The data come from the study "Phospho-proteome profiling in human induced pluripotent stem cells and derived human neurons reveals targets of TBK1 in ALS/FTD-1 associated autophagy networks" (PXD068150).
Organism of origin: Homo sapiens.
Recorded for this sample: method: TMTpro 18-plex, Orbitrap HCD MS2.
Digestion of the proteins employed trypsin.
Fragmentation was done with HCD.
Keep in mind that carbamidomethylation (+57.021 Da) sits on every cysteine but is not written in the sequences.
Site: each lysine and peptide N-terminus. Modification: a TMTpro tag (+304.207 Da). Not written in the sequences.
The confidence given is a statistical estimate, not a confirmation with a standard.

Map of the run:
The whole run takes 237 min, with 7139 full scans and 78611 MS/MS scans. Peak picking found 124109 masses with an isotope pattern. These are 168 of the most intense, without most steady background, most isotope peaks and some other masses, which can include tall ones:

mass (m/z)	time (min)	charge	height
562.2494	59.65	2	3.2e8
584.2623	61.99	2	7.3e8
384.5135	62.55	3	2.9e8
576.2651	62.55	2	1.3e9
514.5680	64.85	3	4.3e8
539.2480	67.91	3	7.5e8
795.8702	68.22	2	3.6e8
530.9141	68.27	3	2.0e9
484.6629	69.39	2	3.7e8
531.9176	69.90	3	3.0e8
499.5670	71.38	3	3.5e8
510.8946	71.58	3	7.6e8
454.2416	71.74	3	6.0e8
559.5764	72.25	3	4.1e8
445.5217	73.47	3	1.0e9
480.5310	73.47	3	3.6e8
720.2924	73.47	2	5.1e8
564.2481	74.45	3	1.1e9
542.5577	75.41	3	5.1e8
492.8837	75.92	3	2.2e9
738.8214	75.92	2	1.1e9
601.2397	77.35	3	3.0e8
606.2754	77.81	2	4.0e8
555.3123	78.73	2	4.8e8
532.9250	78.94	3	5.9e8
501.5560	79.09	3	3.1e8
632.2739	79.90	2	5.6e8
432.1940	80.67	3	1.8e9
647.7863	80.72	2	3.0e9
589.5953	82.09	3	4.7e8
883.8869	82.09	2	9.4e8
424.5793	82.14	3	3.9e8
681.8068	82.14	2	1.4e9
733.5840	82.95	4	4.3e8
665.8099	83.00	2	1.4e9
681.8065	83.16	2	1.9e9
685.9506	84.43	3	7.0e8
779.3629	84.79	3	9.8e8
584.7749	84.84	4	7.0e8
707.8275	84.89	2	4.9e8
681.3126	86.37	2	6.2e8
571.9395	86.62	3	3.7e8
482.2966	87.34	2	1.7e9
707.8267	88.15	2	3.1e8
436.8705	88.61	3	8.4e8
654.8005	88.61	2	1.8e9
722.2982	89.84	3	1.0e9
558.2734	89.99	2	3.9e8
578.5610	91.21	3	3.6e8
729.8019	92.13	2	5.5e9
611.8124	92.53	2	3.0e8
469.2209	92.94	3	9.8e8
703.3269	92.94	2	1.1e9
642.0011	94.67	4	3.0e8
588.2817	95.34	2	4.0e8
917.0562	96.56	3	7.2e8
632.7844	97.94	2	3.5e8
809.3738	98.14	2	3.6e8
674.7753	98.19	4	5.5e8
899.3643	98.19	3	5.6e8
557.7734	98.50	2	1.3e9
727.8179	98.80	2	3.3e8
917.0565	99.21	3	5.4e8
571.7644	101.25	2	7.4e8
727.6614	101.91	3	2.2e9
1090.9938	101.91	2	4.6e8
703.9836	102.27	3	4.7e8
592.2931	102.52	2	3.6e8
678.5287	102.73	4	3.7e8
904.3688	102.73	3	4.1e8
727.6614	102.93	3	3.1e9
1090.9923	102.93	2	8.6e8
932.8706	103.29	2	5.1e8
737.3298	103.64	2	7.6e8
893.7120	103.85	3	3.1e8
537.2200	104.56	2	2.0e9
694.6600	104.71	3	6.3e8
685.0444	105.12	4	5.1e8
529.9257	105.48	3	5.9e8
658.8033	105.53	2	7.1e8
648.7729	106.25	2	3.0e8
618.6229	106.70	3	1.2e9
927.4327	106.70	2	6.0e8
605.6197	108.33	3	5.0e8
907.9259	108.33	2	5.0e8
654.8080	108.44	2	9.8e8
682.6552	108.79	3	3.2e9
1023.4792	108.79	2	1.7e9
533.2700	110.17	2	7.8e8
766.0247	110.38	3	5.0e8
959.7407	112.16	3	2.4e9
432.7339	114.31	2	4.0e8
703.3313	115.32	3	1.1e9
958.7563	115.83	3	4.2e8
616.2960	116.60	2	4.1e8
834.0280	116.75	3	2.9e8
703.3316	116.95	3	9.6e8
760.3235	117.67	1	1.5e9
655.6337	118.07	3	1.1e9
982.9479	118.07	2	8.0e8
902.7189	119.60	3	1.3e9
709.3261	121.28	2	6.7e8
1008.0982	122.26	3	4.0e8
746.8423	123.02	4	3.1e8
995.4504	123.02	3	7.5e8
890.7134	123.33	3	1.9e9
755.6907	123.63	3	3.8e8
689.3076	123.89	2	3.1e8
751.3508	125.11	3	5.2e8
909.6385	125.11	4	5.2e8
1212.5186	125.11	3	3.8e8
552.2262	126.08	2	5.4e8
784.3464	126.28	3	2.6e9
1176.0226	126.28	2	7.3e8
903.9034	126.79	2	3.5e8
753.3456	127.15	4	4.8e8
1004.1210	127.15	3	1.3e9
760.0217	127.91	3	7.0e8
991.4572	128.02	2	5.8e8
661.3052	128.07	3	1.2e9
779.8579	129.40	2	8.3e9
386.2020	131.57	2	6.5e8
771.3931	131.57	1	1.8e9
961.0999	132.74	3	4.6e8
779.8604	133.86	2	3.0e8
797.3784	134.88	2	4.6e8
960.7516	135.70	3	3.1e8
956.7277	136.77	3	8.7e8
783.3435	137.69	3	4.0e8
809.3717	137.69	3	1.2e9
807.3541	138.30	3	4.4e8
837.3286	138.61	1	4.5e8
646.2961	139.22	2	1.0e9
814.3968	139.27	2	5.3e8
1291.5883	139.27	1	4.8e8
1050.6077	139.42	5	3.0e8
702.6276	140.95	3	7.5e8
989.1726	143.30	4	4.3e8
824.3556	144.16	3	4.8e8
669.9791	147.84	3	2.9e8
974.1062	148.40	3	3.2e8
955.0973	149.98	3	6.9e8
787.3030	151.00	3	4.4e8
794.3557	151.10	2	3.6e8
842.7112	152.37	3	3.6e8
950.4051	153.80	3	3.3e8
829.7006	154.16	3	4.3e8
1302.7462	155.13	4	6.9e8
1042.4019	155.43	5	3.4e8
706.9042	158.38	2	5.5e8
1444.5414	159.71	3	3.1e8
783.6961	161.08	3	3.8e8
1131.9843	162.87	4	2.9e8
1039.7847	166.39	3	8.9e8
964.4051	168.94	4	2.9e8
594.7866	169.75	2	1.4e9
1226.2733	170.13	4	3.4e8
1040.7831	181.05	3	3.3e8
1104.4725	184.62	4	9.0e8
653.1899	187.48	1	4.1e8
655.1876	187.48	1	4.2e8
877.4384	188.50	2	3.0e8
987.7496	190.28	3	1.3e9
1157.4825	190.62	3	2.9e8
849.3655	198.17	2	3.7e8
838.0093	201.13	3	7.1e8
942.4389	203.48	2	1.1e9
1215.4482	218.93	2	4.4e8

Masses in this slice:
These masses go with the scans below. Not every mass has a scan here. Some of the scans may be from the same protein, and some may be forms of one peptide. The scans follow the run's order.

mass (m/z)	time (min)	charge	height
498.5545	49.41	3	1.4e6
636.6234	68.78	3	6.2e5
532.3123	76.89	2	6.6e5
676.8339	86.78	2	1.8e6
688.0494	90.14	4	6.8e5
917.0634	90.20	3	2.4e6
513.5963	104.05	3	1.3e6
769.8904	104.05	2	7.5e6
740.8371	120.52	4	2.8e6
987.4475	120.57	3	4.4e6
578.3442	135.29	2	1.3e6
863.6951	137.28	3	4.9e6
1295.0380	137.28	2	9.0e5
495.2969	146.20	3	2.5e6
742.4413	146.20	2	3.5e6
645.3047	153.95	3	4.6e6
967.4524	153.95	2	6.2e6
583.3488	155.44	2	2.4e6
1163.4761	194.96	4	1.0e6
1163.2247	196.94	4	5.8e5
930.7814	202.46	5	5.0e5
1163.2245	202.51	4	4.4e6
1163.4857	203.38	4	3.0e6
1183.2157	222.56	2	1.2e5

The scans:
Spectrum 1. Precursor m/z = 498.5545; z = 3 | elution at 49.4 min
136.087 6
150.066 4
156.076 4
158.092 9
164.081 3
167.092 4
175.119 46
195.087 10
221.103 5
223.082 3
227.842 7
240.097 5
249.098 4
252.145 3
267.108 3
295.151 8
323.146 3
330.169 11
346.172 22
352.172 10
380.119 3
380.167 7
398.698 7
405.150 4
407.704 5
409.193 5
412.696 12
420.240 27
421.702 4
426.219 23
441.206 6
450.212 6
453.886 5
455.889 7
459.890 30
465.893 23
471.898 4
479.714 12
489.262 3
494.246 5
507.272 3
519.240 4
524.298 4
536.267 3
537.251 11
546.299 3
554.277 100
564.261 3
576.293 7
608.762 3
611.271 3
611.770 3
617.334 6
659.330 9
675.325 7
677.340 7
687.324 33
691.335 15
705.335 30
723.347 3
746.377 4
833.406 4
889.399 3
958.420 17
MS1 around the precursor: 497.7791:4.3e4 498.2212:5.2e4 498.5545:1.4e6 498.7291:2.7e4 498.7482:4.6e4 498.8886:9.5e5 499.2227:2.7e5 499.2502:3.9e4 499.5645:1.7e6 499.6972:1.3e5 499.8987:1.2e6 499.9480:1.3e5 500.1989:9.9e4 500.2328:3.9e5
Ion assignments: 175.119: y1 +R; 426.219: y4 +GGH; 554.277: y6 +GA; 691.335: y7 +H; 346.172: y7²⁺; 420.240: b1 +D; 507.272: b2 +S; 158.092: y1-NH3; 295.151: y2-NH3; 352.172: y3-NH3; 409.193: y4-NH3; 537.251: y6-NH3; 889.399: y9-H3PO4; 489.262: b2-H2O; 576.293: b3-H3PO4; 705.335: b4-H3PO4; 421.702: b5-H3PO4²⁺; 450.212: b6-H3PO4²⁺; 465.893: precursor-H3PO4³⁺; 167.092: HG-CO internal; 195.087: HG internal; 249.098: EH-H2O internal; 267.108: EH internal; 323.146: HGAG internal
Match: DSS[Phospho]EHGAGGHR [0.95]
Source protein: Segment polarity protein dishevelled homolog DVL-2 (DVL2, O14641)

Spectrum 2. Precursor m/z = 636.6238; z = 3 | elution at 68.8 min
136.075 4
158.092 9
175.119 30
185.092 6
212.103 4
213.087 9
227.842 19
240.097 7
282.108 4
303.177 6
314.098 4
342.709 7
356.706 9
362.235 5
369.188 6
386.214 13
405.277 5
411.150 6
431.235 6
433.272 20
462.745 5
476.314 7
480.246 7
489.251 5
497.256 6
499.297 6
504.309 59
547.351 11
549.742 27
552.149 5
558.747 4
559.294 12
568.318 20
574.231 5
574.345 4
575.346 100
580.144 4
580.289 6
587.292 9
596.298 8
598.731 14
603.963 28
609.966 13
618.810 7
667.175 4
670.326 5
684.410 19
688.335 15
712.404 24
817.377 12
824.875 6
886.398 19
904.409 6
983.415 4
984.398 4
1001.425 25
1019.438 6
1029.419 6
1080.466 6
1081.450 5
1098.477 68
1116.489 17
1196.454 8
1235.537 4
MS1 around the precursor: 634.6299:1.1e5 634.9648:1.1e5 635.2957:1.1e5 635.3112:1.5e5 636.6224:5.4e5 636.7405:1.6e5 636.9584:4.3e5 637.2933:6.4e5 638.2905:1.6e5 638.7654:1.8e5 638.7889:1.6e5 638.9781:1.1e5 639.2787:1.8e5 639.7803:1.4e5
Ion assignments: 175.119: y1 +R; 303.177: y2 +Q; 431.235: y3 +Q; 559.294: y4 +Q; 688.335: y5 +E; 817.377: y6 +E; 1196.454: y9 +PDS[Phospho]; 598.731: y9²⁺; 362.235: b1 +G; 433.272: b2 +A; 504.309: b3 +A; 575.346: b4 +A; 712.404: b5 +H; 356.706: b5²⁺; 462.745: b7²⁺ +PD; 158.092: y1-NH3; 670.326: y5-H2O; 886.398: y7-H3PO4; 1001.425: y8-H3PO4; 1098.477: y9-H3PO4; 549.742: y9-H3PO4²⁺; 1235.537: y10-H3PO4; 497.256: b8-H3PO4²⁺; 405.277: a2; 476.314: a3; 547.351: a4; 684.410: a5; 603.963: precursor-H3PO4³⁺; 185.092: PD-CO internal; 213.087: PD internal
Match: GAAAHPDS[Phospho]EEQQQR [0.99]
Source protein: Talin-1 (TLN1, Q9Y490)

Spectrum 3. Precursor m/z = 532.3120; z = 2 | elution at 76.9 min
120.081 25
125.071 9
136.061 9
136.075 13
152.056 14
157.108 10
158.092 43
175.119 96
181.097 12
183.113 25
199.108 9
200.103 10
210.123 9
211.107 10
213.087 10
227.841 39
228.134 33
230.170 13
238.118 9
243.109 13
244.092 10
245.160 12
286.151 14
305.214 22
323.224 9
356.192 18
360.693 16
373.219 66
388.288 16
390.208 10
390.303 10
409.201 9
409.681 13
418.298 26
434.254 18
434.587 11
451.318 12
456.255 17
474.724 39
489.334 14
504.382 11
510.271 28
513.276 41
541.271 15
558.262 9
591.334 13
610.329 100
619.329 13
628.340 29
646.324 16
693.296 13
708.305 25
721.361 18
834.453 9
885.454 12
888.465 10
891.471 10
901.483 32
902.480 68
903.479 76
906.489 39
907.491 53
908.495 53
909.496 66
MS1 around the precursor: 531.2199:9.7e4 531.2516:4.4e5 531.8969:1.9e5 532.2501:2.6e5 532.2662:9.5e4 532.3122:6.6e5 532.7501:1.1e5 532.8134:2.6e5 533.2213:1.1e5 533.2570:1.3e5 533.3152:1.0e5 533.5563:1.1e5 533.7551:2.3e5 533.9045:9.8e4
Ion assignments: 175.119: y1 +R; 390.208: y4 +SGA; 646.324: y7 +AQG; 418.298: b1 +L; 489.334: b2 +A; 157.108: y1-H2O; 158.092: y1-NH3; 286.151: y3-NH3; 558.262: y6-NH3; 390.303: a1; 305.214: intact tag
Match: LAQGSGAR [0.95]
Source protein: Signal peptide peptidase-like 2B (SPPL2B, Q8TCT7)

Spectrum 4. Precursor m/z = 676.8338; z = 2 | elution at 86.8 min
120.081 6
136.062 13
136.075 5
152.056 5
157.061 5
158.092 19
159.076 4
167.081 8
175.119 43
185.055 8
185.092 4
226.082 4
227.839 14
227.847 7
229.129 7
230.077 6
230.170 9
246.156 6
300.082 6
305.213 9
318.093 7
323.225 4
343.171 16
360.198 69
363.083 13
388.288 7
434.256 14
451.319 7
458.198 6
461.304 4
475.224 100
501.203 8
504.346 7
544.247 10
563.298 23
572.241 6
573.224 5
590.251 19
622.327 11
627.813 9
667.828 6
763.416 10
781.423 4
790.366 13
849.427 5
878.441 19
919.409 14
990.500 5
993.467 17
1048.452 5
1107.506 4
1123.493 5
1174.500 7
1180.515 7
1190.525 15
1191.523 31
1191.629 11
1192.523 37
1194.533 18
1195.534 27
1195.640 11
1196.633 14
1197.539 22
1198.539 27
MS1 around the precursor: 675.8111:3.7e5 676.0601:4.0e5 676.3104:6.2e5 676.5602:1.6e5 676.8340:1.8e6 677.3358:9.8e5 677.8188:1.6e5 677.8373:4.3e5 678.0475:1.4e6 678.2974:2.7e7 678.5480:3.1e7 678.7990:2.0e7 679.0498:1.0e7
Ion assignments: 175.119: y1 +R; 246.156: y2 +A; 360.198: y3 +N; 475.224: y4 +D; 590.251: y5 +D; 790.366: y7 +IS; 919.409: y8 +E; 434.256: b1 +E; 563.298: b2 +E; 763.416: b4 +IS; 878.441: b5 +D; 993.467: b6 +D; 1107.506: b7 +N; 158.092: y1-NH3; 229.129: y2-NH3; 343.171: y3-NH3; 458.198: y4-NH3; 572.241: y5-H2O; 573.224: y5-NH3; 667.828: precursor-H2O²⁺; 230.077: DN internal; 300.082: SDD-H2O internal; 318.093: SDD internal; 305.213: intact tag
Match: EEISDDNAR [0.99]
Source protein: Segment polarity protein dishevelled homolog DVL-2 (DVL2, O14641)

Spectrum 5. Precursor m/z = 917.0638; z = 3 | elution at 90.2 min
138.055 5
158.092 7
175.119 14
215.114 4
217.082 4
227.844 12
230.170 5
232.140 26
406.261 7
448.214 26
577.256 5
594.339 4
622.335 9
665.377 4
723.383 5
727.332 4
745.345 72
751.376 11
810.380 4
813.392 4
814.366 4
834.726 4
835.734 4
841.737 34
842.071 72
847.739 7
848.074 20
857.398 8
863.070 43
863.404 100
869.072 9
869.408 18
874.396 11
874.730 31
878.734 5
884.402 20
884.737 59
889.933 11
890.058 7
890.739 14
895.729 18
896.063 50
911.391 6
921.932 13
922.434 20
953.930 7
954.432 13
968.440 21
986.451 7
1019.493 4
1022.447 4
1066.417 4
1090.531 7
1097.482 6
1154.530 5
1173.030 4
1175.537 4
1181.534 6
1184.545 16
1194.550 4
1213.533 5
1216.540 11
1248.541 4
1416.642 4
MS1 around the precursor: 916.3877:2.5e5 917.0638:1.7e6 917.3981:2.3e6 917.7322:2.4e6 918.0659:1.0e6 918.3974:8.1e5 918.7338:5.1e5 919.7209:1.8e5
Ion assignments: 175.119: y1 +R; 232.140: y2 +G; 448.214: y4 +SE; 577.256: y5 +E; 745.345: y7 +PA; 1066.417: y10 +PGS[Phospho]; 406.261: b1 +T; 622.335: b3 +SE; 751.376: b4 +E; 1154.530: b9; 158.092: y1-NH3; 215.114: y2-NH3; 727.332: y7-H2O; 814.366: y8-H3PO4; 968.440: y10-H3PO4; 1097.482: y11-H3PO4; 1019.493: b8-CH4SO; 1090.531: b9-CH4SO; 953.930: b16-H3PO4²⁺; 594.339: a3; 723.383: a4; 884.402: precursor-H3PO4³⁺; 895.729: precursor-CH4SO³⁺; 911.391: precursor-NH3³⁺; 884.737: precursor-H3PO4³⁺+i; 896.063: precursor-CH4SO³⁺+i; 954.432: b16-H3PO4²⁺+i
Match: TSEEM[Oxidation]GAGAPM[Oxidation]REPGS[Phospho]PAESEGR [0.99]
Source protein: Signal peptide peptidase-like 2B (SPPL2B, Q8TCT7)

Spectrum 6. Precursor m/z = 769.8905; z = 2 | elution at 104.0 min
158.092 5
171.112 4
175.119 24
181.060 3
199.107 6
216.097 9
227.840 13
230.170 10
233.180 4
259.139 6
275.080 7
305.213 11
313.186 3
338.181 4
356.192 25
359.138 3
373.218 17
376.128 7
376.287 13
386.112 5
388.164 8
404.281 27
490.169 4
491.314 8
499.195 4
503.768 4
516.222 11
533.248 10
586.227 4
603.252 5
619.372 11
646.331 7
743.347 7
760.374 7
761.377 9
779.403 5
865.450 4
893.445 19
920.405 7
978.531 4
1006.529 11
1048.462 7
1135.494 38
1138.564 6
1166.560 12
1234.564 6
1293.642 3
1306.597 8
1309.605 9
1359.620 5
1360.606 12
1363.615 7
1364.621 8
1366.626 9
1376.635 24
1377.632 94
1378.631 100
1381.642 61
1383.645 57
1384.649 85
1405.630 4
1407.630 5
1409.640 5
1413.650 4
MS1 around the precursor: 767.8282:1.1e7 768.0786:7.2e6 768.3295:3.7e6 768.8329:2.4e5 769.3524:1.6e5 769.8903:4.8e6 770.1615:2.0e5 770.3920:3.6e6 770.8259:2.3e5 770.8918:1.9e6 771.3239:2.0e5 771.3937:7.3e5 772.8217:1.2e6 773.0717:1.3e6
Ion assignments: 175.119: y1 +R; 373.218: y3 +PT; 533.248: y4 +C; 646.331: y5 +L; 760.374: y6 +N; 920.405: y7 +C; 1048.462: y8 +Q; 1135.494: y9 +S; 404.281: b1 +V; 491.314: b2 +S; 619.372: b3 +Q; 779.403: b4 +C; 893.445: b5 +N; 1006.529: b6 +L; 1166.560: b7 +C; 158.092: y1-NH3; 259.139: y2-NH3; 356.192: y3-NH3; 516.222: y4-NH3; 743.347: y6-NH3; 376.287: a1; 865.450: a5; 978.531: a6; 1138.564: a7; 761.377: precursor-NH3²⁺; 359.138: CPT internal; 376.128: SQC internal; 388.164: CNL internal; 490.169: SQCN internal; 305.213: intact tag
Match: VSQCNLCPTR [0.99]
Source protein: SPATS2-like protein (SPATS2L, Q9NUQ6)

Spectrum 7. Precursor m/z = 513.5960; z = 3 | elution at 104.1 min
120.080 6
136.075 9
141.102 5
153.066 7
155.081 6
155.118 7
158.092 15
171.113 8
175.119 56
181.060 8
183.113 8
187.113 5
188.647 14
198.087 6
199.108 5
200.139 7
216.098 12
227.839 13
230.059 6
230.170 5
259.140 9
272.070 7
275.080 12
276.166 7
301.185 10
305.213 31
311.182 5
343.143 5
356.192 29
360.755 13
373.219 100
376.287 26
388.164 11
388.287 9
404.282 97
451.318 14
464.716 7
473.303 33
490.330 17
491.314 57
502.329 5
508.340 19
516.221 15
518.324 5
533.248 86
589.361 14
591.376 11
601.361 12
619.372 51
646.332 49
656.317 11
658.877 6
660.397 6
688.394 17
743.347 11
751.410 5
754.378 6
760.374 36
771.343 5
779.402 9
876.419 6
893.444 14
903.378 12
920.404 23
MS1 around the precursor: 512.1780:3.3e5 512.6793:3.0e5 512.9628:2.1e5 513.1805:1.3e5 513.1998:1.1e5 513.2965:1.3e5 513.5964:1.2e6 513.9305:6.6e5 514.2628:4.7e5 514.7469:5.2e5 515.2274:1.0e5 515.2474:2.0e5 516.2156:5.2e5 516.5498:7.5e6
The same neutral mass as scan 6, in a different charge state and at about the same time. Shared peaks include scan 6's b4, b5, y1, y3, y4, y5, y6 and y7.
Ion assignments: 175.119: y1 +R; 276.166: y2 +T; 373.219: y3 +P; 187.113: y3²⁺; 533.248: y4 +C; 646.332: y5 +L; 760.374: y6 +N; 920.404: y7 +C; 404.282: b1 +V; 491.314: b2 +S; 619.372: b3 +Q; 779.402: b4 +C; 893.444: b5 +N; 158.092: y1-NH3; 259.140: y2-NH3; 356.192: y3-NH3; 516.221: y4-NH3; 743.347: y6-NH3; 903.378: y7-NH3; 473.303: b2-H2O; 601.361: b3-H2O; 876.419: b5-NH3; 376.287: a1; 591.376: a3; 751.410: a4; 171.113: PT-CO internal; 198.087: SQ-H2O internal; 199.108: PT internal; 216.098: SQ internal; 275.080: CN internal; 388.164: CNL internal; 305.213: intact tag
Match: VSQCNLCPTR [0.99]
Source protein: SPATS2-like protein (SPATS2L, Q9NUQ6)

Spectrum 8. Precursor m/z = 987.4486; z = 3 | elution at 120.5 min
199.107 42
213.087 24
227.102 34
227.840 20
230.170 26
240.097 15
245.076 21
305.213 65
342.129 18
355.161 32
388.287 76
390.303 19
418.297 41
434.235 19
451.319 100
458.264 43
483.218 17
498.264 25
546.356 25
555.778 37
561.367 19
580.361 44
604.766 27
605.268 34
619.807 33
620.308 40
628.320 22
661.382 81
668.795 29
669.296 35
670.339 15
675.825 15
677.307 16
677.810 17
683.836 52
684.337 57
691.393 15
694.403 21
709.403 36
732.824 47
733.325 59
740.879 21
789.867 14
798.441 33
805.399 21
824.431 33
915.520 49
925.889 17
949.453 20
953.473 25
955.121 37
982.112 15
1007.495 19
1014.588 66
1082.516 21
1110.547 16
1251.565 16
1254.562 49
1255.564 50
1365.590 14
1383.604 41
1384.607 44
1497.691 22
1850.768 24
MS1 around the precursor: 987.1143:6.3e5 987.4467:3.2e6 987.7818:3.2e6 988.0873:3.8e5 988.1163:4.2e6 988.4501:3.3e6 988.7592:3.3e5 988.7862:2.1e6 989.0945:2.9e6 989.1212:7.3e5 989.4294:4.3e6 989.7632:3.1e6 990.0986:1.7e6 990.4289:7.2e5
Ion assignments: 451.319: y1 +K; 580.361: y2 +E; 709.403: y3 +E; 824.431: y4 +D; 953.473: y5 +E; 1082.516: y6 +E; 1254.562: y8 +GD; 1383.604: y9 +E; 418.297: b1 +I; 546.356: b2 +Q; 661.382: b3 +D; 798.441: b4 +H; 483.218: b5²⁺ +S[Phospho]; 604.766: b7²⁺ +QD; 668.795: b8²⁺ +Q; 732.824: b9²⁺ +Q; 691.393: y3-H2O; 1365.590: y9-H2O; 434.235: b5-H3PO4²⁺; 498.264: b6-H3PO4²⁺; 1110.547: b7-H3PO4; 555.778: b7-H3PO4²⁺; 619.807: b8-H3PO4²⁺; 683.836: b9-H3PO4²⁺; 390.303: a1; 245.076: DE internal; 305.213: intact tag; 605.268: b7²⁺+i; 620.308: b8-H3PO4²⁺+i; 669.296: b8²⁺+i; 684.337: b9-H3PO4²⁺+i; 733.325: b9²⁺+i; 1255.564: y8+i; 1384.607: y9+i
Match: IQDHS[Phospho]QDQQIEGDEEDEEK [0.99]
Source protein: DBIRD complex subunit ZNF326 (ZNF326, Q5BKZ1)

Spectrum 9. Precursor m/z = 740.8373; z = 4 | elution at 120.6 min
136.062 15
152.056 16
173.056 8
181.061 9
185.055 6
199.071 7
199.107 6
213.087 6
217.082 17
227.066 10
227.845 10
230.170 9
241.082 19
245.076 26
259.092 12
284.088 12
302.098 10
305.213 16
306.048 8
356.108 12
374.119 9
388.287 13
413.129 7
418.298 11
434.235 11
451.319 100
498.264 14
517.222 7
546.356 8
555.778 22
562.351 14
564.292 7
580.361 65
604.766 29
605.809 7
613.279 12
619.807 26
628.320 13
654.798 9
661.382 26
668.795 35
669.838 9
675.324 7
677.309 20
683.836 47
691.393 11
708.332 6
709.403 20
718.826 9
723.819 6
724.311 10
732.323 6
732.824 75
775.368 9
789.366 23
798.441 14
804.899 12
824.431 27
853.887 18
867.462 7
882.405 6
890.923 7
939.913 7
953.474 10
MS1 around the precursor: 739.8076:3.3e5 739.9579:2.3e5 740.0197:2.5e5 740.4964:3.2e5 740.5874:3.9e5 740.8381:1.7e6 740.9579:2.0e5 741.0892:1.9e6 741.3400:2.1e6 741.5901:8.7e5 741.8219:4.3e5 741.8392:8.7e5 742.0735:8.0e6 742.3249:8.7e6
The same neutral mass as scan 8, in a different charge state and at about the same time. Shared peaks include that scan's b7²⁺, b8²⁺, b9²⁺, y1, y2, y3, y4 and y5.
Ion assignments: 451.319: y1 +K; 580.361: y2 +E; 709.403: y3 +E; 824.431: y4 +D; 953.474: y5 +E; 418.298: b1 +I; 546.356: b2 +Q; 661.382: b3 +D; 798.441: b4 +H; 604.766: b7²⁺ +S[Phospho]QD; 668.795: b8²⁺ +Q; 732.824: b9²⁺ +Q; 789.366: b10²⁺ +I; 853.887: b11²⁺ +E; 882.405: b12²⁺ +G; 939.913: b13²⁺ +D; 562.351: y2-H2O; 691.393: y3-H2O; 867.462: b5-H3PO4; 434.235: b5-H3PO4²⁺; 498.264: b6-H3PO4²⁺; 555.778: b7-H3PO4²⁺; 619.807: b8-H3PO4²⁺; 683.836: b9-H3PO4²⁺; 723.819: b9-H2O²⁺; 724.311: b9-NH3²⁺; 804.899: b11-H3PO4²⁺; 890.923: b13-H3PO4²⁺; 173.056: GD internal; 217.082: DE-CO internal; 227.066: DE-H2O internal; 241.082: EE-H2O internal; 245.076: DE internal; 259.092: EE internal; 284.088: EGD-H2O internal; 302.098: EGD internal; 356.108: DEE-H2O internal; 374.119: DEE internal; 305.213: intact tag
Match: IQDHS[Phospho]QDQQIEGDEEDEEK [0.99]
Source protein: DBIRD complex subunit ZNF326 (ZNF326, Q5BKZ1)

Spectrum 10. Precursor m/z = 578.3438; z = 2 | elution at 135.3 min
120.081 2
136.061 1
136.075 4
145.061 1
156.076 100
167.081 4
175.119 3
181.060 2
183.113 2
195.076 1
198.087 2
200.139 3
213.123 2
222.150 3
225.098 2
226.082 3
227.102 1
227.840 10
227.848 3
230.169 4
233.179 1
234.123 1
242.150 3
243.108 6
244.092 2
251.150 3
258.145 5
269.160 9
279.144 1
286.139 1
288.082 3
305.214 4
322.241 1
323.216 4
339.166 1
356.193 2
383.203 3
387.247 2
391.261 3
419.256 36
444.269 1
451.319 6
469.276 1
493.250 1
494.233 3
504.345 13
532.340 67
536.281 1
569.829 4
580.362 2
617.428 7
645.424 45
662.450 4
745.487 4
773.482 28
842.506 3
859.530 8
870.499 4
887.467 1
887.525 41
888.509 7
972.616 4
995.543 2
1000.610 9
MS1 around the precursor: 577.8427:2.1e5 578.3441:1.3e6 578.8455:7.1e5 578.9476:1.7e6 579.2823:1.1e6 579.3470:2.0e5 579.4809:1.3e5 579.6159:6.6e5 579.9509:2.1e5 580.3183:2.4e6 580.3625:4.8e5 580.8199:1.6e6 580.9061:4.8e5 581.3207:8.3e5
Ion assignments: 156.076: y1 +H; 269.160: y2 +I; 383.203: y3 +N; 419.256: b1 +N; 532.340: b2 +L; 645.424: b3 +L; 773.482: b4 +Q; 887.525: b5 +N; 1000.610: b6 +I; 251.150: y2-H2O; 493.250: y4-H2O; 494.233: y4-NH3; 870.499: b5-NH3; 391.261: a1; 504.345: a2; 617.428: a3; 745.487: a4; 859.530: a5; 972.616: a6; 569.829: precursor-NH3²⁺; 242.150: LQ internal; 243.108: QN internal; 356.193: LQN internal; 469.276: LLQN internal; 305.214: intact tag
Match: NLLQNIH [0.99]
Source protein: ERO1-like protein alpha (ERO1A, Q96HE7)

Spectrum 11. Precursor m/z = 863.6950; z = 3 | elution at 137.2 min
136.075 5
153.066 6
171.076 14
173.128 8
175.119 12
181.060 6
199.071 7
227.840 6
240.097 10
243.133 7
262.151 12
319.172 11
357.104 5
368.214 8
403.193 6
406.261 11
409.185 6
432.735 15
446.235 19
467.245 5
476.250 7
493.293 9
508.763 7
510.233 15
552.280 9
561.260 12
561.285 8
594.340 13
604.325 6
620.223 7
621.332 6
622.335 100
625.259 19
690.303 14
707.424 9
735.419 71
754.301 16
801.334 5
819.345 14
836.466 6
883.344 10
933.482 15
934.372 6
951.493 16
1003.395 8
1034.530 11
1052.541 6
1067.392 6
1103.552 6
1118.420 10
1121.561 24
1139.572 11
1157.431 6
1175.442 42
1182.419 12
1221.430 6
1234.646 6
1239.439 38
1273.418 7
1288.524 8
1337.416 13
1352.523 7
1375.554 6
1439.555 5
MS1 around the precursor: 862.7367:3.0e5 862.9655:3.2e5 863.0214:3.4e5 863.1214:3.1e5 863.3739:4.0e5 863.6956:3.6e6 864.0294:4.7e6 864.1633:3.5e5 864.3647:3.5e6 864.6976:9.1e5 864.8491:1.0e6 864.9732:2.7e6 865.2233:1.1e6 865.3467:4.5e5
Ion assignments: 175.119: y1 +R; 262.151: y2 +S; 409.185: y3 +M[Oxidation]; 510.233: y4 +T; 625.259: y5 +D; 754.301: y6 +E; 883.344: y7 +E; 1337.416: y11; 406.261: b1 +T; 493.293: b2 +S; 622.335: b3 +E; 735.419: b4 +L; 951.493: b6 +ES; 1052.541: b7 +T; 1139.572: b8 +S; 446.235: y4-CH4SO; 561.260: y5-CH4SO; 690.303: y6-CH4SO; 819.345: y7-CH4SO; 934.372: y8-CH4SO; 1067.392: y9-H3PO4; 1182.419: y10-H3PO4; 1239.439: y11-H3PO4; 1273.418: y11-CH4SO; 620.223: y11-H3PO4²⁺; 1352.523: y12-H3PO4; 1439.555: y13-H3PO4; 604.325: b3-H2O; 933.482: b6-H2O; 1034.530: b7-H2O; 1121.561: b8-H2O; 1234.646: b9-H2O; 594.340: a3; 707.424: a4; 243.133: EL internal
Match: TSELESTSLGDS[Phospho]DEEDTM[Oxidation]SR [0.99]
Source protein: Segment polarity protein dishevelled homolog DVL-2 (DVL2, O14641)

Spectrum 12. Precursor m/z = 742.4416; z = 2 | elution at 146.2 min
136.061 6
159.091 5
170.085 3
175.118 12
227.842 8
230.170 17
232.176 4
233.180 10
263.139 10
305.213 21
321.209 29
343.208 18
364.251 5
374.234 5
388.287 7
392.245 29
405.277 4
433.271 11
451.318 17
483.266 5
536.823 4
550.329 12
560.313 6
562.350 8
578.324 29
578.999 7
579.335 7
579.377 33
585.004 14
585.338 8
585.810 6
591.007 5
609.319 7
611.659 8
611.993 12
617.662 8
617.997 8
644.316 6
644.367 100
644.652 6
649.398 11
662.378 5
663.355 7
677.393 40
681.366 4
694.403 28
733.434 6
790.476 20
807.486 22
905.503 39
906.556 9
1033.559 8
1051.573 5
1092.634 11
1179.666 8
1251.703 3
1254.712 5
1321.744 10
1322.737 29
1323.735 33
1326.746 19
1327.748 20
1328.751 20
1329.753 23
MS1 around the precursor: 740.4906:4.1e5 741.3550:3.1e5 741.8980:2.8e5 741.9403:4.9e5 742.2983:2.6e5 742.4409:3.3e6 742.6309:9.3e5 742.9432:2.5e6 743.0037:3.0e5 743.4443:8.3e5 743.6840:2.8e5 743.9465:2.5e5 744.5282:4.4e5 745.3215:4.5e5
Ion assignments: 451.318: y1 +K; 579.377: y2 +Q; 694.403: y3 +D; 807.486: y4 +I; 906.556: y5 +V; 1092.634: y6 +W; 392.245: b1 +S; 578.324: b2 +W; 677.393: b3 +V; 790.476: b4 +I; 905.503: b5 +D; 1033.559: b6 +Q; 562.350: y2-NH3; 560.313: b2-H2O; 364.251: a1; 550.329: a2; 649.398: a3; 733.434: precursor-H2O²⁺; 159.091: W immonium; 305.213: intact tag
Match: SWVIDQK [0.99]
Source protein: Obg-like ATPase 1 (OLA1, Q9NTK5)

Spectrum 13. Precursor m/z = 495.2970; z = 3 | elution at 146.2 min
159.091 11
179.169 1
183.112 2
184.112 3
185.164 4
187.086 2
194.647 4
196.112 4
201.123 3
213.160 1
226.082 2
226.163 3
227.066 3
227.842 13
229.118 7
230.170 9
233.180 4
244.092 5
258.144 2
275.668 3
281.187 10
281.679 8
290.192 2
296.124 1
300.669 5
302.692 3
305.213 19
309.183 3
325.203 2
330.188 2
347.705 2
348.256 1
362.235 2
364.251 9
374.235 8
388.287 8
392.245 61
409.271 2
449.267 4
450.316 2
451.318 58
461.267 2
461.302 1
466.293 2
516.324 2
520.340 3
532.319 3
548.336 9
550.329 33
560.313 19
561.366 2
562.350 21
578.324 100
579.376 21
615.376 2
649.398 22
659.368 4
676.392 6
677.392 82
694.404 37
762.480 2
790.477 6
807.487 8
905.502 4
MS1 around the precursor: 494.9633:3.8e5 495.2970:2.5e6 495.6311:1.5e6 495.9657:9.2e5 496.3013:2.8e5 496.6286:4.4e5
Same neutral mass as scan 12, in a different charge state and at about the same time. Recurring here: that scan's b2, b3, b4, b5, y1, y2, y3 and y4.
Ion assignments: 451.318: y1 +K; 226.163: y1²⁺; 579.376: y2 +Q; 290.192: y2²⁺; 694.404: y3 +D; 347.705: y3²⁺; 807.487: y4 +I; 392.245: b1 +S; 578.324: b2 +W; 677.392: b3 +V; 790.477: b4 +I; 905.502: b5 +D; 561.366: y2-H2O; 562.350: y2-NH3; 281.679: y2-NH3²⁺; 676.392: y3-H2O; 560.313: b2-H2O; 364.251: a1; 550.329: a2; 649.398: a3; 762.480: a4; 185.164: VI-CO internal; 201.123: ID-CO internal; 213.160: VI internal; 229.118: ID internal; 244.092: DQ internal; 159.091: W immonium; 305.213: intact tag
Match: SWVIDQK [0.99]
Source protein: Obg-like ATPase 1 (OLA1, Q9NTK5)

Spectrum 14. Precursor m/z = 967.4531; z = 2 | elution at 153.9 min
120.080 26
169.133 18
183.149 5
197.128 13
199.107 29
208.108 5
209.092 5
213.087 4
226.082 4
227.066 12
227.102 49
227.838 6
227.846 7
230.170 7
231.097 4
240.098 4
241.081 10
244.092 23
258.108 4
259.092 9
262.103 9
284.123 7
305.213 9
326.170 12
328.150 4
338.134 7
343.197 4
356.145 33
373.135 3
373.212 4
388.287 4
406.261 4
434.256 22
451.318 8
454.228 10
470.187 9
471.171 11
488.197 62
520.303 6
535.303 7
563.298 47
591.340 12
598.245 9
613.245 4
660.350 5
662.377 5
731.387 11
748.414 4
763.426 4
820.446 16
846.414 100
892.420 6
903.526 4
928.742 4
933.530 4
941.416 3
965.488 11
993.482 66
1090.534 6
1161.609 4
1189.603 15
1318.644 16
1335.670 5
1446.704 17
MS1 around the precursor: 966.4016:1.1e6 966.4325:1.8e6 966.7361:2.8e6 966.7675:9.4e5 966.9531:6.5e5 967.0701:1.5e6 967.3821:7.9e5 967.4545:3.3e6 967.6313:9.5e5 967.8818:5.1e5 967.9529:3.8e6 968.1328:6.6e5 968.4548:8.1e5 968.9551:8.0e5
Ion assignments: 262.103: y2 +EN; 488.197: y4 +PE; 941.416: y8; 434.256: b1 +E; 563.298: b2 +E; 660.350: b3 +P; 731.387: b4 +A; 846.414: b5 +D; 993.482: b6 +F; 1090.534: b7 +P; 1189.603: b8 +V; 1318.644: b9 +E; 1446.704: b10 +Q; 244.092: y2-H2O; 373.135: y3-H2O; 470.187: y4-H2O; 471.171: y4-NH3; 598.245: y5-H2O; 406.261: a1; 535.303: a2; 965.488: a6; 1161.609: a8; 169.133: PV-CO internal; 197.128: PV internal; 199.107: EP-CO internal; 209.092: EP-H2O internal; 227.102: EP internal; 231.097: EE-CO internal; 240.098: EQ-H2O internal; 241.081: EE-H2O internal; 258.108: EQ internal; 259.092: EE internal; 284.123: PAD internal; 326.170: PVE internal; 338.134: PEE-H2O internal; 356.145: PEE internal; 454.228: PVEQ internal; 120.080: F immonium; 305.213: intact tag
Match: EEPADFPVEQPEEN [0.99]
Source protein: DBIRD complex subunit ZNF326 (ZNF326, Q5BKZ1)

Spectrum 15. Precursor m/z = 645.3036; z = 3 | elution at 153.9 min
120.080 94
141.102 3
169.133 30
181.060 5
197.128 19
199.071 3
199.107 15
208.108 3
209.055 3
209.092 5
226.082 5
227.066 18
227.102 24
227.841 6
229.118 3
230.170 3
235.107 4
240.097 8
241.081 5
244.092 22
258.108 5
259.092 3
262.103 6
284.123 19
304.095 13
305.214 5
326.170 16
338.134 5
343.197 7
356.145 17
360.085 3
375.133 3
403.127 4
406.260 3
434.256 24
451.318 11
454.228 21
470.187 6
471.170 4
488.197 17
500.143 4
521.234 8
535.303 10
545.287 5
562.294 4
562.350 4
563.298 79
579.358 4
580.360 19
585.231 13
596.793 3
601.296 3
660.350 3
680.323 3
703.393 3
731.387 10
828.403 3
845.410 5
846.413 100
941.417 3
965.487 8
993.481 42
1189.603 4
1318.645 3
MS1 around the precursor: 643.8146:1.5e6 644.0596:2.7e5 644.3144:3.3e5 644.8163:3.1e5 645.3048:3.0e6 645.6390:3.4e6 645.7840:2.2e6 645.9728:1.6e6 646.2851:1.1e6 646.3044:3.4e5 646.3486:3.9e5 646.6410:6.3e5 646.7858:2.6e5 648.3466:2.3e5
The same neutral mass as scan 14, at another charge and at about the same time. Shared peaks include scan 14's b4, b5, b6, b8, b9, y2, y4 and y8.
Ion assignments: 262.103: y2 +EN; 488.197: y4 +PE; 941.417: y8; 434.256: b1 +E; 563.298: b2 +E; 660.350: b3 +P; 731.387: b4 +A; 846.413: b5 +D; 993.481: b6 +F; 1189.603: b8 +PV; 1318.645: b9 +E; 244.092: y2-H2O; 470.187: y4-H2O; 471.170: y4-NH3; 545.287: b2-H2O; 828.403: b5-H2O; 406.260: a1; 535.303: a2; 703.393: a4; 965.487: a6; 169.133: PV-CO internal; 197.128: PV internal; 199.107: EP-CO internal; 209.092: EP-H2O internal; 227.102: EP internal; 229.118: VE internal; 240.097: EQ-H2O internal; 241.081: EE-H2O internal; 258.108: EQ internal; 259.092: EE internal; 284.123: PAD internal; 326.170: PVE internal; 338.134: PEE-H2O internal; 356.145: PEE internal; 454.228: PVEQ internal; 680.323: PVEQPE internal; 120.080: F immonium; 305.214: intact tag
Match: EEPADFPVEQPEEN [0.99]
Source protein: DBIRD complex subunit ZNF326 (ZNF326, Q5BKZ1)

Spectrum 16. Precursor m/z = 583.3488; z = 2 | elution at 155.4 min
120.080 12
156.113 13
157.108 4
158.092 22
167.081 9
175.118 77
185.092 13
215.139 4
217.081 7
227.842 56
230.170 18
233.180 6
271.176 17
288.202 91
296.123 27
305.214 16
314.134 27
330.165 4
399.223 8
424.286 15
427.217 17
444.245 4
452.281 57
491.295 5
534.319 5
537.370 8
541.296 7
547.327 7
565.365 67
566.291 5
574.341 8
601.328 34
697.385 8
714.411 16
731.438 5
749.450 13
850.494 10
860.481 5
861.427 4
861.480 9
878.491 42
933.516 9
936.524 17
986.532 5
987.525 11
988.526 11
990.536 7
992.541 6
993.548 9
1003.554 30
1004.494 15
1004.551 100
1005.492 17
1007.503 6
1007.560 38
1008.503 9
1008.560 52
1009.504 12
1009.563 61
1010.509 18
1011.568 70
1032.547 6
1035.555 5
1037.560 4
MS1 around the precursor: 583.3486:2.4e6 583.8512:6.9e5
Ion assignments: 175.118: y1 +R; 288.202: y2 +L; 601.328: y5 +PSE; 714.411: y6 +L; 452.281: b1 +F; 565.365: b2 +L; 749.450: b4 +PS; 878.491: b5 +E; 157.108: y1-H2O; 158.092: y1-NH3; 271.176: y2-NH3; 697.385: y6-NH3; 731.438: b4-H2O; 860.481: b5-H2O; 424.286: a1; 537.370: a2; 850.494: a5; 574.341: precursor-H2O²⁺; 296.123: PSE-H2O internal; 314.134: PSE internal; 330.165: SEL internal; 427.217: LPSE internal; 120.080: F immonium; 305.214: intact tag
Match: FLPSELR [0.99]
Source protein: Talin-1 (TLN1, Q9Y490)

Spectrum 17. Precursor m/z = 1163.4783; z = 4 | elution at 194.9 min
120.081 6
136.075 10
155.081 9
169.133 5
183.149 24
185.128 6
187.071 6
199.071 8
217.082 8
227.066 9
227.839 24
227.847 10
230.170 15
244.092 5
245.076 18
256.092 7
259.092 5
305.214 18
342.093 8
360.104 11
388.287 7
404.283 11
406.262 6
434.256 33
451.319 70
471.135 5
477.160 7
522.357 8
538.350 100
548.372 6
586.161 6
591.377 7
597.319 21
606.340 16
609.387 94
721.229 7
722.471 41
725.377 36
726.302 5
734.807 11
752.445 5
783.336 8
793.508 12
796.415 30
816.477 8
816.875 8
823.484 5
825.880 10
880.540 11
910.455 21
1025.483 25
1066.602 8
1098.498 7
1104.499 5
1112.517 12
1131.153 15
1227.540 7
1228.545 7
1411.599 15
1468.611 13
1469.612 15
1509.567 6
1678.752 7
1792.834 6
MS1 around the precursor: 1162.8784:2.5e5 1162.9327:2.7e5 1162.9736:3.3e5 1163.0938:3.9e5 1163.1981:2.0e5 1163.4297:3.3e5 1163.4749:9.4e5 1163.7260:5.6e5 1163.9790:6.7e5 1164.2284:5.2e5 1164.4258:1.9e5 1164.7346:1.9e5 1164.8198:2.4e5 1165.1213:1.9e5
Ion assignments: 451.319: y1 +K; 538.350: y2 +S; 609.387: y3 +A; 722.471: y4 +L; 793.508: y5 +A; 880.540: y6 +S; 1066.602: y8 +GE; 434.256: b1 +E; 597.319: b2 +Y; 725.377: b3 +Q; 796.415: b4 +A; 910.455: b5 +N; 1025.483: b6 +D; 1112.517: b7 +S; 1227.540: b8 +D; 1509.567: b10 +S[Phospho]D; 591.377: y3-H2O; 1411.599: b10-H3PO4; 1468.611: b11-H3PO4; 1678.752: b13-H3PO4; 406.262: a1; 155.081: GP internal; 185.128: AL internal; 187.071: GE internal; 199.071: TD-H2O internal; 217.082: TD internal; 227.066: DE-H2O internal; 245.076: DE internal; 342.093: DDE-H2O internal; 360.104: DDE internal; 136.075: Y immonium; 305.214: intact tag; 1228.545: b8+i; 1469.612: b11-H3PO4+i
Match: EYQANDSDS[Phospho]DGPILYTDDEDEDEDEDGS[Phospho]GESALASK as its M+1 isotope [0.45]; else EYQANDSDS[Phospho]DGPILYT[Phospho]DDEDEDEDEDGSGESALASK as its M+1 isotope [0.35]; else EYQANDSDS[Phospho]DGPILY[Phospho]TDDEDEDEDEDGSGESALASK as its M+1 isotope [0.20]
Source protein: Phosphatase and actin regulator 2 (PHACTR2, O75167)

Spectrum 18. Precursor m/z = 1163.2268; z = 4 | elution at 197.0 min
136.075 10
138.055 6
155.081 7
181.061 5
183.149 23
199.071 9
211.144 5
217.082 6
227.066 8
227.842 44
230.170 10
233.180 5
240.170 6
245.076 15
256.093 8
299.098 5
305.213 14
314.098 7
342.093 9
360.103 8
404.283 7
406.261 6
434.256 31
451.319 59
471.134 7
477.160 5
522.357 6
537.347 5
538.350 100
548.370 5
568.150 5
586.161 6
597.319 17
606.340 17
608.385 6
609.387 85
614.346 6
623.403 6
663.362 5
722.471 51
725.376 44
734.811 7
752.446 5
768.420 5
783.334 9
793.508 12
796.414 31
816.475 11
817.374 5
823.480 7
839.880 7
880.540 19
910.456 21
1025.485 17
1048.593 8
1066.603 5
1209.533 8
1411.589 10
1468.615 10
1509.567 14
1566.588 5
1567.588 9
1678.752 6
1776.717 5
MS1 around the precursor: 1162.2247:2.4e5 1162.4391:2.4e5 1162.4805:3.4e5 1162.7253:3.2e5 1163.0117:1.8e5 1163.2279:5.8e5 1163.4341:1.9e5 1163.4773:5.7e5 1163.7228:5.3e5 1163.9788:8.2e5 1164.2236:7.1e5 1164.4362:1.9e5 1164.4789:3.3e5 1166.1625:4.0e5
Ion assignments: 451.319: y1 +K; 538.350: y2 +S; 609.387: y3 +A; 722.471: y4 +L; 793.508: y5 +A; 880.540: y6 +S; 1066.603: y8 +GE; 434.256: b1 +E; 597.319: b2 +Y; 725.376: b3 +Q; 796.414: b4 +A; 910.456: b5 +N; 1025.485: b6 +D; 1509.567: b10; 1566.588: b11 +G; 1776.717: b13 +PI; 1048.593: y8-H2O; 1209.533: b8-H3PO4; 1411.589: b10-H3PO4; 1468.615: b11-H3PO4; 1678.752: b13-H3PO4; 406.261: a1; 768.420: a4; 155.081: GP internal; 183.149: PI-CO internal; 199.071: TD-H2O internal; 211.144: PI internal; 217.082: TD internal; 227.066: DE-H2O internal; 245.076: DE internal; 342.093: DDE-H2O internal; 360.103: DDE internal; 136.075: Y immonium; 305.213: intact tag; 1567.588: b11+i
Match: EYQANDS[Phospho]DSDGPILYTDDEDEDEDEDGS[Phospho]GESALASK [0.30]; else EYQANDS[Phospho]DSDGPILYT[Phospho]DDEDEDEDEDGSGESALASK [0.20]; else EYQANDSDS[Phospho]DGPILYTDDEDEDEDEDGS[Phospho]GESALASK [0.15]; else EYQANDS[Phospho]DSDGPILY[Phospho]TDDEDEDEDEDGSGESALASK [0.10]
Source protein: Phosphatase and actin regulator 2 (PHACTR2, O75167), if the peptide is right

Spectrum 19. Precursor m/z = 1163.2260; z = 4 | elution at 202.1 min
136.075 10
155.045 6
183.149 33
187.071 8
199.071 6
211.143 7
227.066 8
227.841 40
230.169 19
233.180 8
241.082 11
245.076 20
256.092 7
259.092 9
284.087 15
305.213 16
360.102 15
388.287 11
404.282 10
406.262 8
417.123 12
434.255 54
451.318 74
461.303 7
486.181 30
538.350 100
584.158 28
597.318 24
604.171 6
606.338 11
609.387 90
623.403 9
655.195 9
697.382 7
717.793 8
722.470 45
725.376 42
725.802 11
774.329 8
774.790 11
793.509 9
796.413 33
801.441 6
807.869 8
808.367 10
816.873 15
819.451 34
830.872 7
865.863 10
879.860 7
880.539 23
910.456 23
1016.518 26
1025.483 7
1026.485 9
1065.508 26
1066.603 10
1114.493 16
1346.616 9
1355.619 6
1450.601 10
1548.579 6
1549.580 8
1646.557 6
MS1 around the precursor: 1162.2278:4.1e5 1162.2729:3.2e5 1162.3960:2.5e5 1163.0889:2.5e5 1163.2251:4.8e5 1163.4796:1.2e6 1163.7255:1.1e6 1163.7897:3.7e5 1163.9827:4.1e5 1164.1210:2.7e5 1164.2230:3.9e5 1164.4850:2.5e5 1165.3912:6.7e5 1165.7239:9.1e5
Ion assignments: 451.318: y1 +K; 538.350: y2 +S; 609.387: y3 +A; 722.470: y4 +L; 793.509: y5 +A; 880.539: y6 +S; 1066.603: y8 +GE; 434.255: b1 +E; 597.318: b2 +Y; 725.376: b3 +Q; 796.413: b4 +A; 910.456: b5 +N; 1025.483: b6 +D; 1646.557: b11; 1548.579: b11-H3PO4; 406.262: a1; 697.382: a3; 183.149: PI-CO internal; 187.071: GE internal; 211.143: PI internal; 227.066: DE-H2O internal; 245.076: DE internal; 360.102: DDE internal; 417.123: DEDG internal; 136.075: Y immonium; 305.213: intact tag; 1026.485: b6+i; 1549.580: b11-H3PO4+i
Match: EYQANDS[Phospho]DS[Phospho]DGPILYTDDEDEDEDEDGSGESALASK [0.90]
Source protein: Phosphatase and actin regulator 2 (PHACTR2, O75167)

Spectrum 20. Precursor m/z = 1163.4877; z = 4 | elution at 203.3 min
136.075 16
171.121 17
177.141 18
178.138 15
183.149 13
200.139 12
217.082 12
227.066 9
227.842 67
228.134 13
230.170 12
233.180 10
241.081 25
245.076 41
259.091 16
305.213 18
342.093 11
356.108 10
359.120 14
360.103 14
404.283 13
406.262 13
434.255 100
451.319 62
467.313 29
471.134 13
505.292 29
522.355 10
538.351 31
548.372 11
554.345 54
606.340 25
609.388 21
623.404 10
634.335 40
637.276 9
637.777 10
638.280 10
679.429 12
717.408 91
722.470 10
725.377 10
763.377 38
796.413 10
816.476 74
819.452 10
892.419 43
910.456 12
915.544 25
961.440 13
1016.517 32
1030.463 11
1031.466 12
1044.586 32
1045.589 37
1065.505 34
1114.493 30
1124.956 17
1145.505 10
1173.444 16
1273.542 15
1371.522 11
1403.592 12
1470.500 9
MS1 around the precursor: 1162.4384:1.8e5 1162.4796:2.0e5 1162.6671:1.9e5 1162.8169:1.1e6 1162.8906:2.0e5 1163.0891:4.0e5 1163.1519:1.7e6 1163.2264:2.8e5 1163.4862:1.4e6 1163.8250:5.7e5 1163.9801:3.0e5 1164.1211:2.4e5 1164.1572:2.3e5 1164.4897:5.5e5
Ion assignments: 451.319: y1 +K; 538.351: y2 +S; 609.388: y3 +A; 722.470: y4 +L; 434.255: b1 +E; 725.377: b3 +YQ; 796.413: b4 +A; 910.456: b5 +N; 1124.956: y18-H2O²⁺; 406.262: a1; 342.093: DDE-H2O internal; 360.103: DDE internal; 136.075: Y immonium; 305.213: intact tag
Match: EYQANDS[Phospho]DSDGPILYTDDEDEDEDEDGSGES[Phospho]ALASK as its M+1 isotope [0.15]; else EYQANDSDS[Phospho]DGPILYTDDEDEDEDEDGSGES[Phospho]ALASK as its M+1 isotope [0.10]; else EYQANDS[Phospho]DSDGPILYTDDEDEDEDEDGS[Phospho]GESALASK as its M+1 isotope [0.05]; else EYQANDSDSDGPILYTDDEDEDEDEDGS[Phospho]GES[Phospho]ALASK as its M+1 isotope [0.05]
Source protein: Phosphatase and actin regulator 2 (PHACTR2, O75167), if the peptide is right

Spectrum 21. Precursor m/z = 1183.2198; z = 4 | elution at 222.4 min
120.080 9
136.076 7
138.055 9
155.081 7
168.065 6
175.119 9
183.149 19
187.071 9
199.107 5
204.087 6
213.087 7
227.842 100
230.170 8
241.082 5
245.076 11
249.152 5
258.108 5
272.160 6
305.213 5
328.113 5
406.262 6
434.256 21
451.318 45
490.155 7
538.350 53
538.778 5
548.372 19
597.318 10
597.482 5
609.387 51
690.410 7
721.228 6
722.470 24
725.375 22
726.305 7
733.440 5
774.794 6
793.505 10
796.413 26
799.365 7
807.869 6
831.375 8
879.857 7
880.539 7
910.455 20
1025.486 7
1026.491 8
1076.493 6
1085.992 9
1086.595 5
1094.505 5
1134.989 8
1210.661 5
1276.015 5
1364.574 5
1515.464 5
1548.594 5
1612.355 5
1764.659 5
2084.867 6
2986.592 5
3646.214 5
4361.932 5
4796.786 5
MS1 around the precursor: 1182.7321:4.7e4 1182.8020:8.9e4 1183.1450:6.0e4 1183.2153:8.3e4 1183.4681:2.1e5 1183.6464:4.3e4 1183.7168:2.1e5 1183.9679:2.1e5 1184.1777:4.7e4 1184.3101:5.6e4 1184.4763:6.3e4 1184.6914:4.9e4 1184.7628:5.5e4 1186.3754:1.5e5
Ion assignments: 451.318: y1 +K; 538.350: y2 +S; 609.387: y3 +A; 722.470: y4 +L; 793.505: y5 +A; 880.539: y6 +S; 1210.661: y10; 434.256: b1 +E; 597.318: b2 +Y; 725.375: b3 +Q; 796.413: b4 +A; 910.455: b5 +N; 1025.486: b6 +D; 1094.505: b7-H3PO4; 3646.214: b28-H2O; 406.262: a1; 155.081: GP internal; 187.071: GE internal; 245.076: DE internal; 272.160: SAL internal; 136.076: Y immonium; 305.213: intact tag; 1026.491: b6+i
Match: EYQANDS[Phospho]DS[Phospho]DGPILYT[Phospho]DDEDEDEDEDGSGESALASK [0.50]; else EYQANDS[Phospho]DS[Phospho]DGPILY[Phospho]TDDEDEDEDEDGSGESALASK [0.30]; else EYQANDS[Phospho]DS[Phospho]DGPILYTDDEDEDEDEDGS[Phospho]GESALASK [0.10]
Source protein: Phosphatase and actin regulator 2 (PHACTR2, O75167)

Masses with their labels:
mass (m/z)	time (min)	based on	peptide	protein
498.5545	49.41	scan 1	DSS[Phospho]EHGAGGHR	DVL2
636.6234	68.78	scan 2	GAAAHPDS[Phospho]EEQQQR	TLN1
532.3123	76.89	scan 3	LAQGSGAR	SPPL2B
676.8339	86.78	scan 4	EEISDDNAR	DVL2
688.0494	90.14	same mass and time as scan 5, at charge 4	TSEEM[Oxidation]GAGAPM[Oxidation]REPGS[Phospho]PAESEGR	SPPL2B
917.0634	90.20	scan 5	TSEEM[Oxidation]GAGAPM[Oxidation]REPGS[Phospho]PAESEGR	SPPL2B
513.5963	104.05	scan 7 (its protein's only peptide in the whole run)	VSQCNLCPTR	SPATS2L (rests on one peptide)
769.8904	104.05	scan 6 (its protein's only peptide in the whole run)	VSQCNLCPTR	SPATS2L (rests on one peptide)
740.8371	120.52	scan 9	IQDHS[Phospho]QDQQIEGDEEDEEK	ZNF326
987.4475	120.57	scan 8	IQDHS[Phospho]QDQQIEGDEEDEEK	ZNF326
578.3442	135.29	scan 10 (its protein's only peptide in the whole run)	NLLQNIH	ERO1A (rests on one peptide)
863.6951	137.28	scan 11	TSELESTSLGDS[Phospho]DEEDTM[Oxidation]SR	DVL2
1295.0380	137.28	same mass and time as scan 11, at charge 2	TSELESTSLGDS[Phospho]DEEDTM[Oxidation]SR	DVL2
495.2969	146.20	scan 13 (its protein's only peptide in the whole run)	SWVIDQK	OLA1 (rests on one peptide)
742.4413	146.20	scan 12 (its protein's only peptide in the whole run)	SWVIDQK	OLA1 (rests on one peptide)
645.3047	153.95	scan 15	EEPADFPVEQPEEN	ZNF326
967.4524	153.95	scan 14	EEPADFPVEQPEEN	ZNF326
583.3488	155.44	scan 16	FLPSELR	TLN1
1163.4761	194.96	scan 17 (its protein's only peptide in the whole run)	EYQANDSDS[Phospho]DGPILYTDDEDEDEDEDGS[Phospho]GESALASK as its M+1 isotope (site uncertain)	PHACTR2 (rests on one peptide)
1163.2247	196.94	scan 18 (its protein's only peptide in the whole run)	EYQANDS[Phospho]DSDGPILYTDDEDEDEDEDGS[Phospho]GESALASK (only a guess)	PHACTR2, if the peptide is right (rests on one peptide)
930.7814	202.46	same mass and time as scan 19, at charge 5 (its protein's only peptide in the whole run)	EYQANDS[Phospho]DS[Phospho]DGPILYTDDEDEDEDEDGSGESALASK	PHACTR2 (rests on one peptide)
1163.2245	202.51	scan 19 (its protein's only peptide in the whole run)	EYQANDS[Phospho]DS[Phospho]DGPILYTDDEDEDEDEDGSGESALASK	PHACTR2 (rests on one peptide)
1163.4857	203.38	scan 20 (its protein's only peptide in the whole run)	EYQANDS[Phospho]DSDGPILYTDDEDEDEDEDGSGES[Phospho]ALASK as its M+1 isotope (only a guess)	PHACTR2, if the peptide is right (rests on one peptide)
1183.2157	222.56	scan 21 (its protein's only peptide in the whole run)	EYQANDS[Phospho]DS[Phospho]DGPILYT[Phospho]DDEDEDEDEDGSGESALASK (site uncertain)	PHACTR2 (rests on one peptide)

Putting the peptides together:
- Scans 1, 4 and 11: 3 peptides of Segment polarity protein dishevelled homolog DVL-2 (DVL2, O14641). These scans cover residues 69-77, 168-178 and 200-219 of its 736 residues.
- Scans 2 and 16: 2 peptides of Talin-1 (TLN1, Q9Y490). These scans cover residues 876-889 and 2532-2538 of its 2541 residues.
- Scans 3 and 5: 2 peptides of Signal peptide peptidase-like 2B (SPPL2B, Q8TCT7). These scans cover residues 106-113 and 555-577 of its 592 residues.
- Scans 8, 9, 14 and 15: 2 peptides of DBIRD complex subunit ZNF326 (ZNF326, Q5BKZ1). These scans cover residues 474-492 and 569-582 of its 582 residues.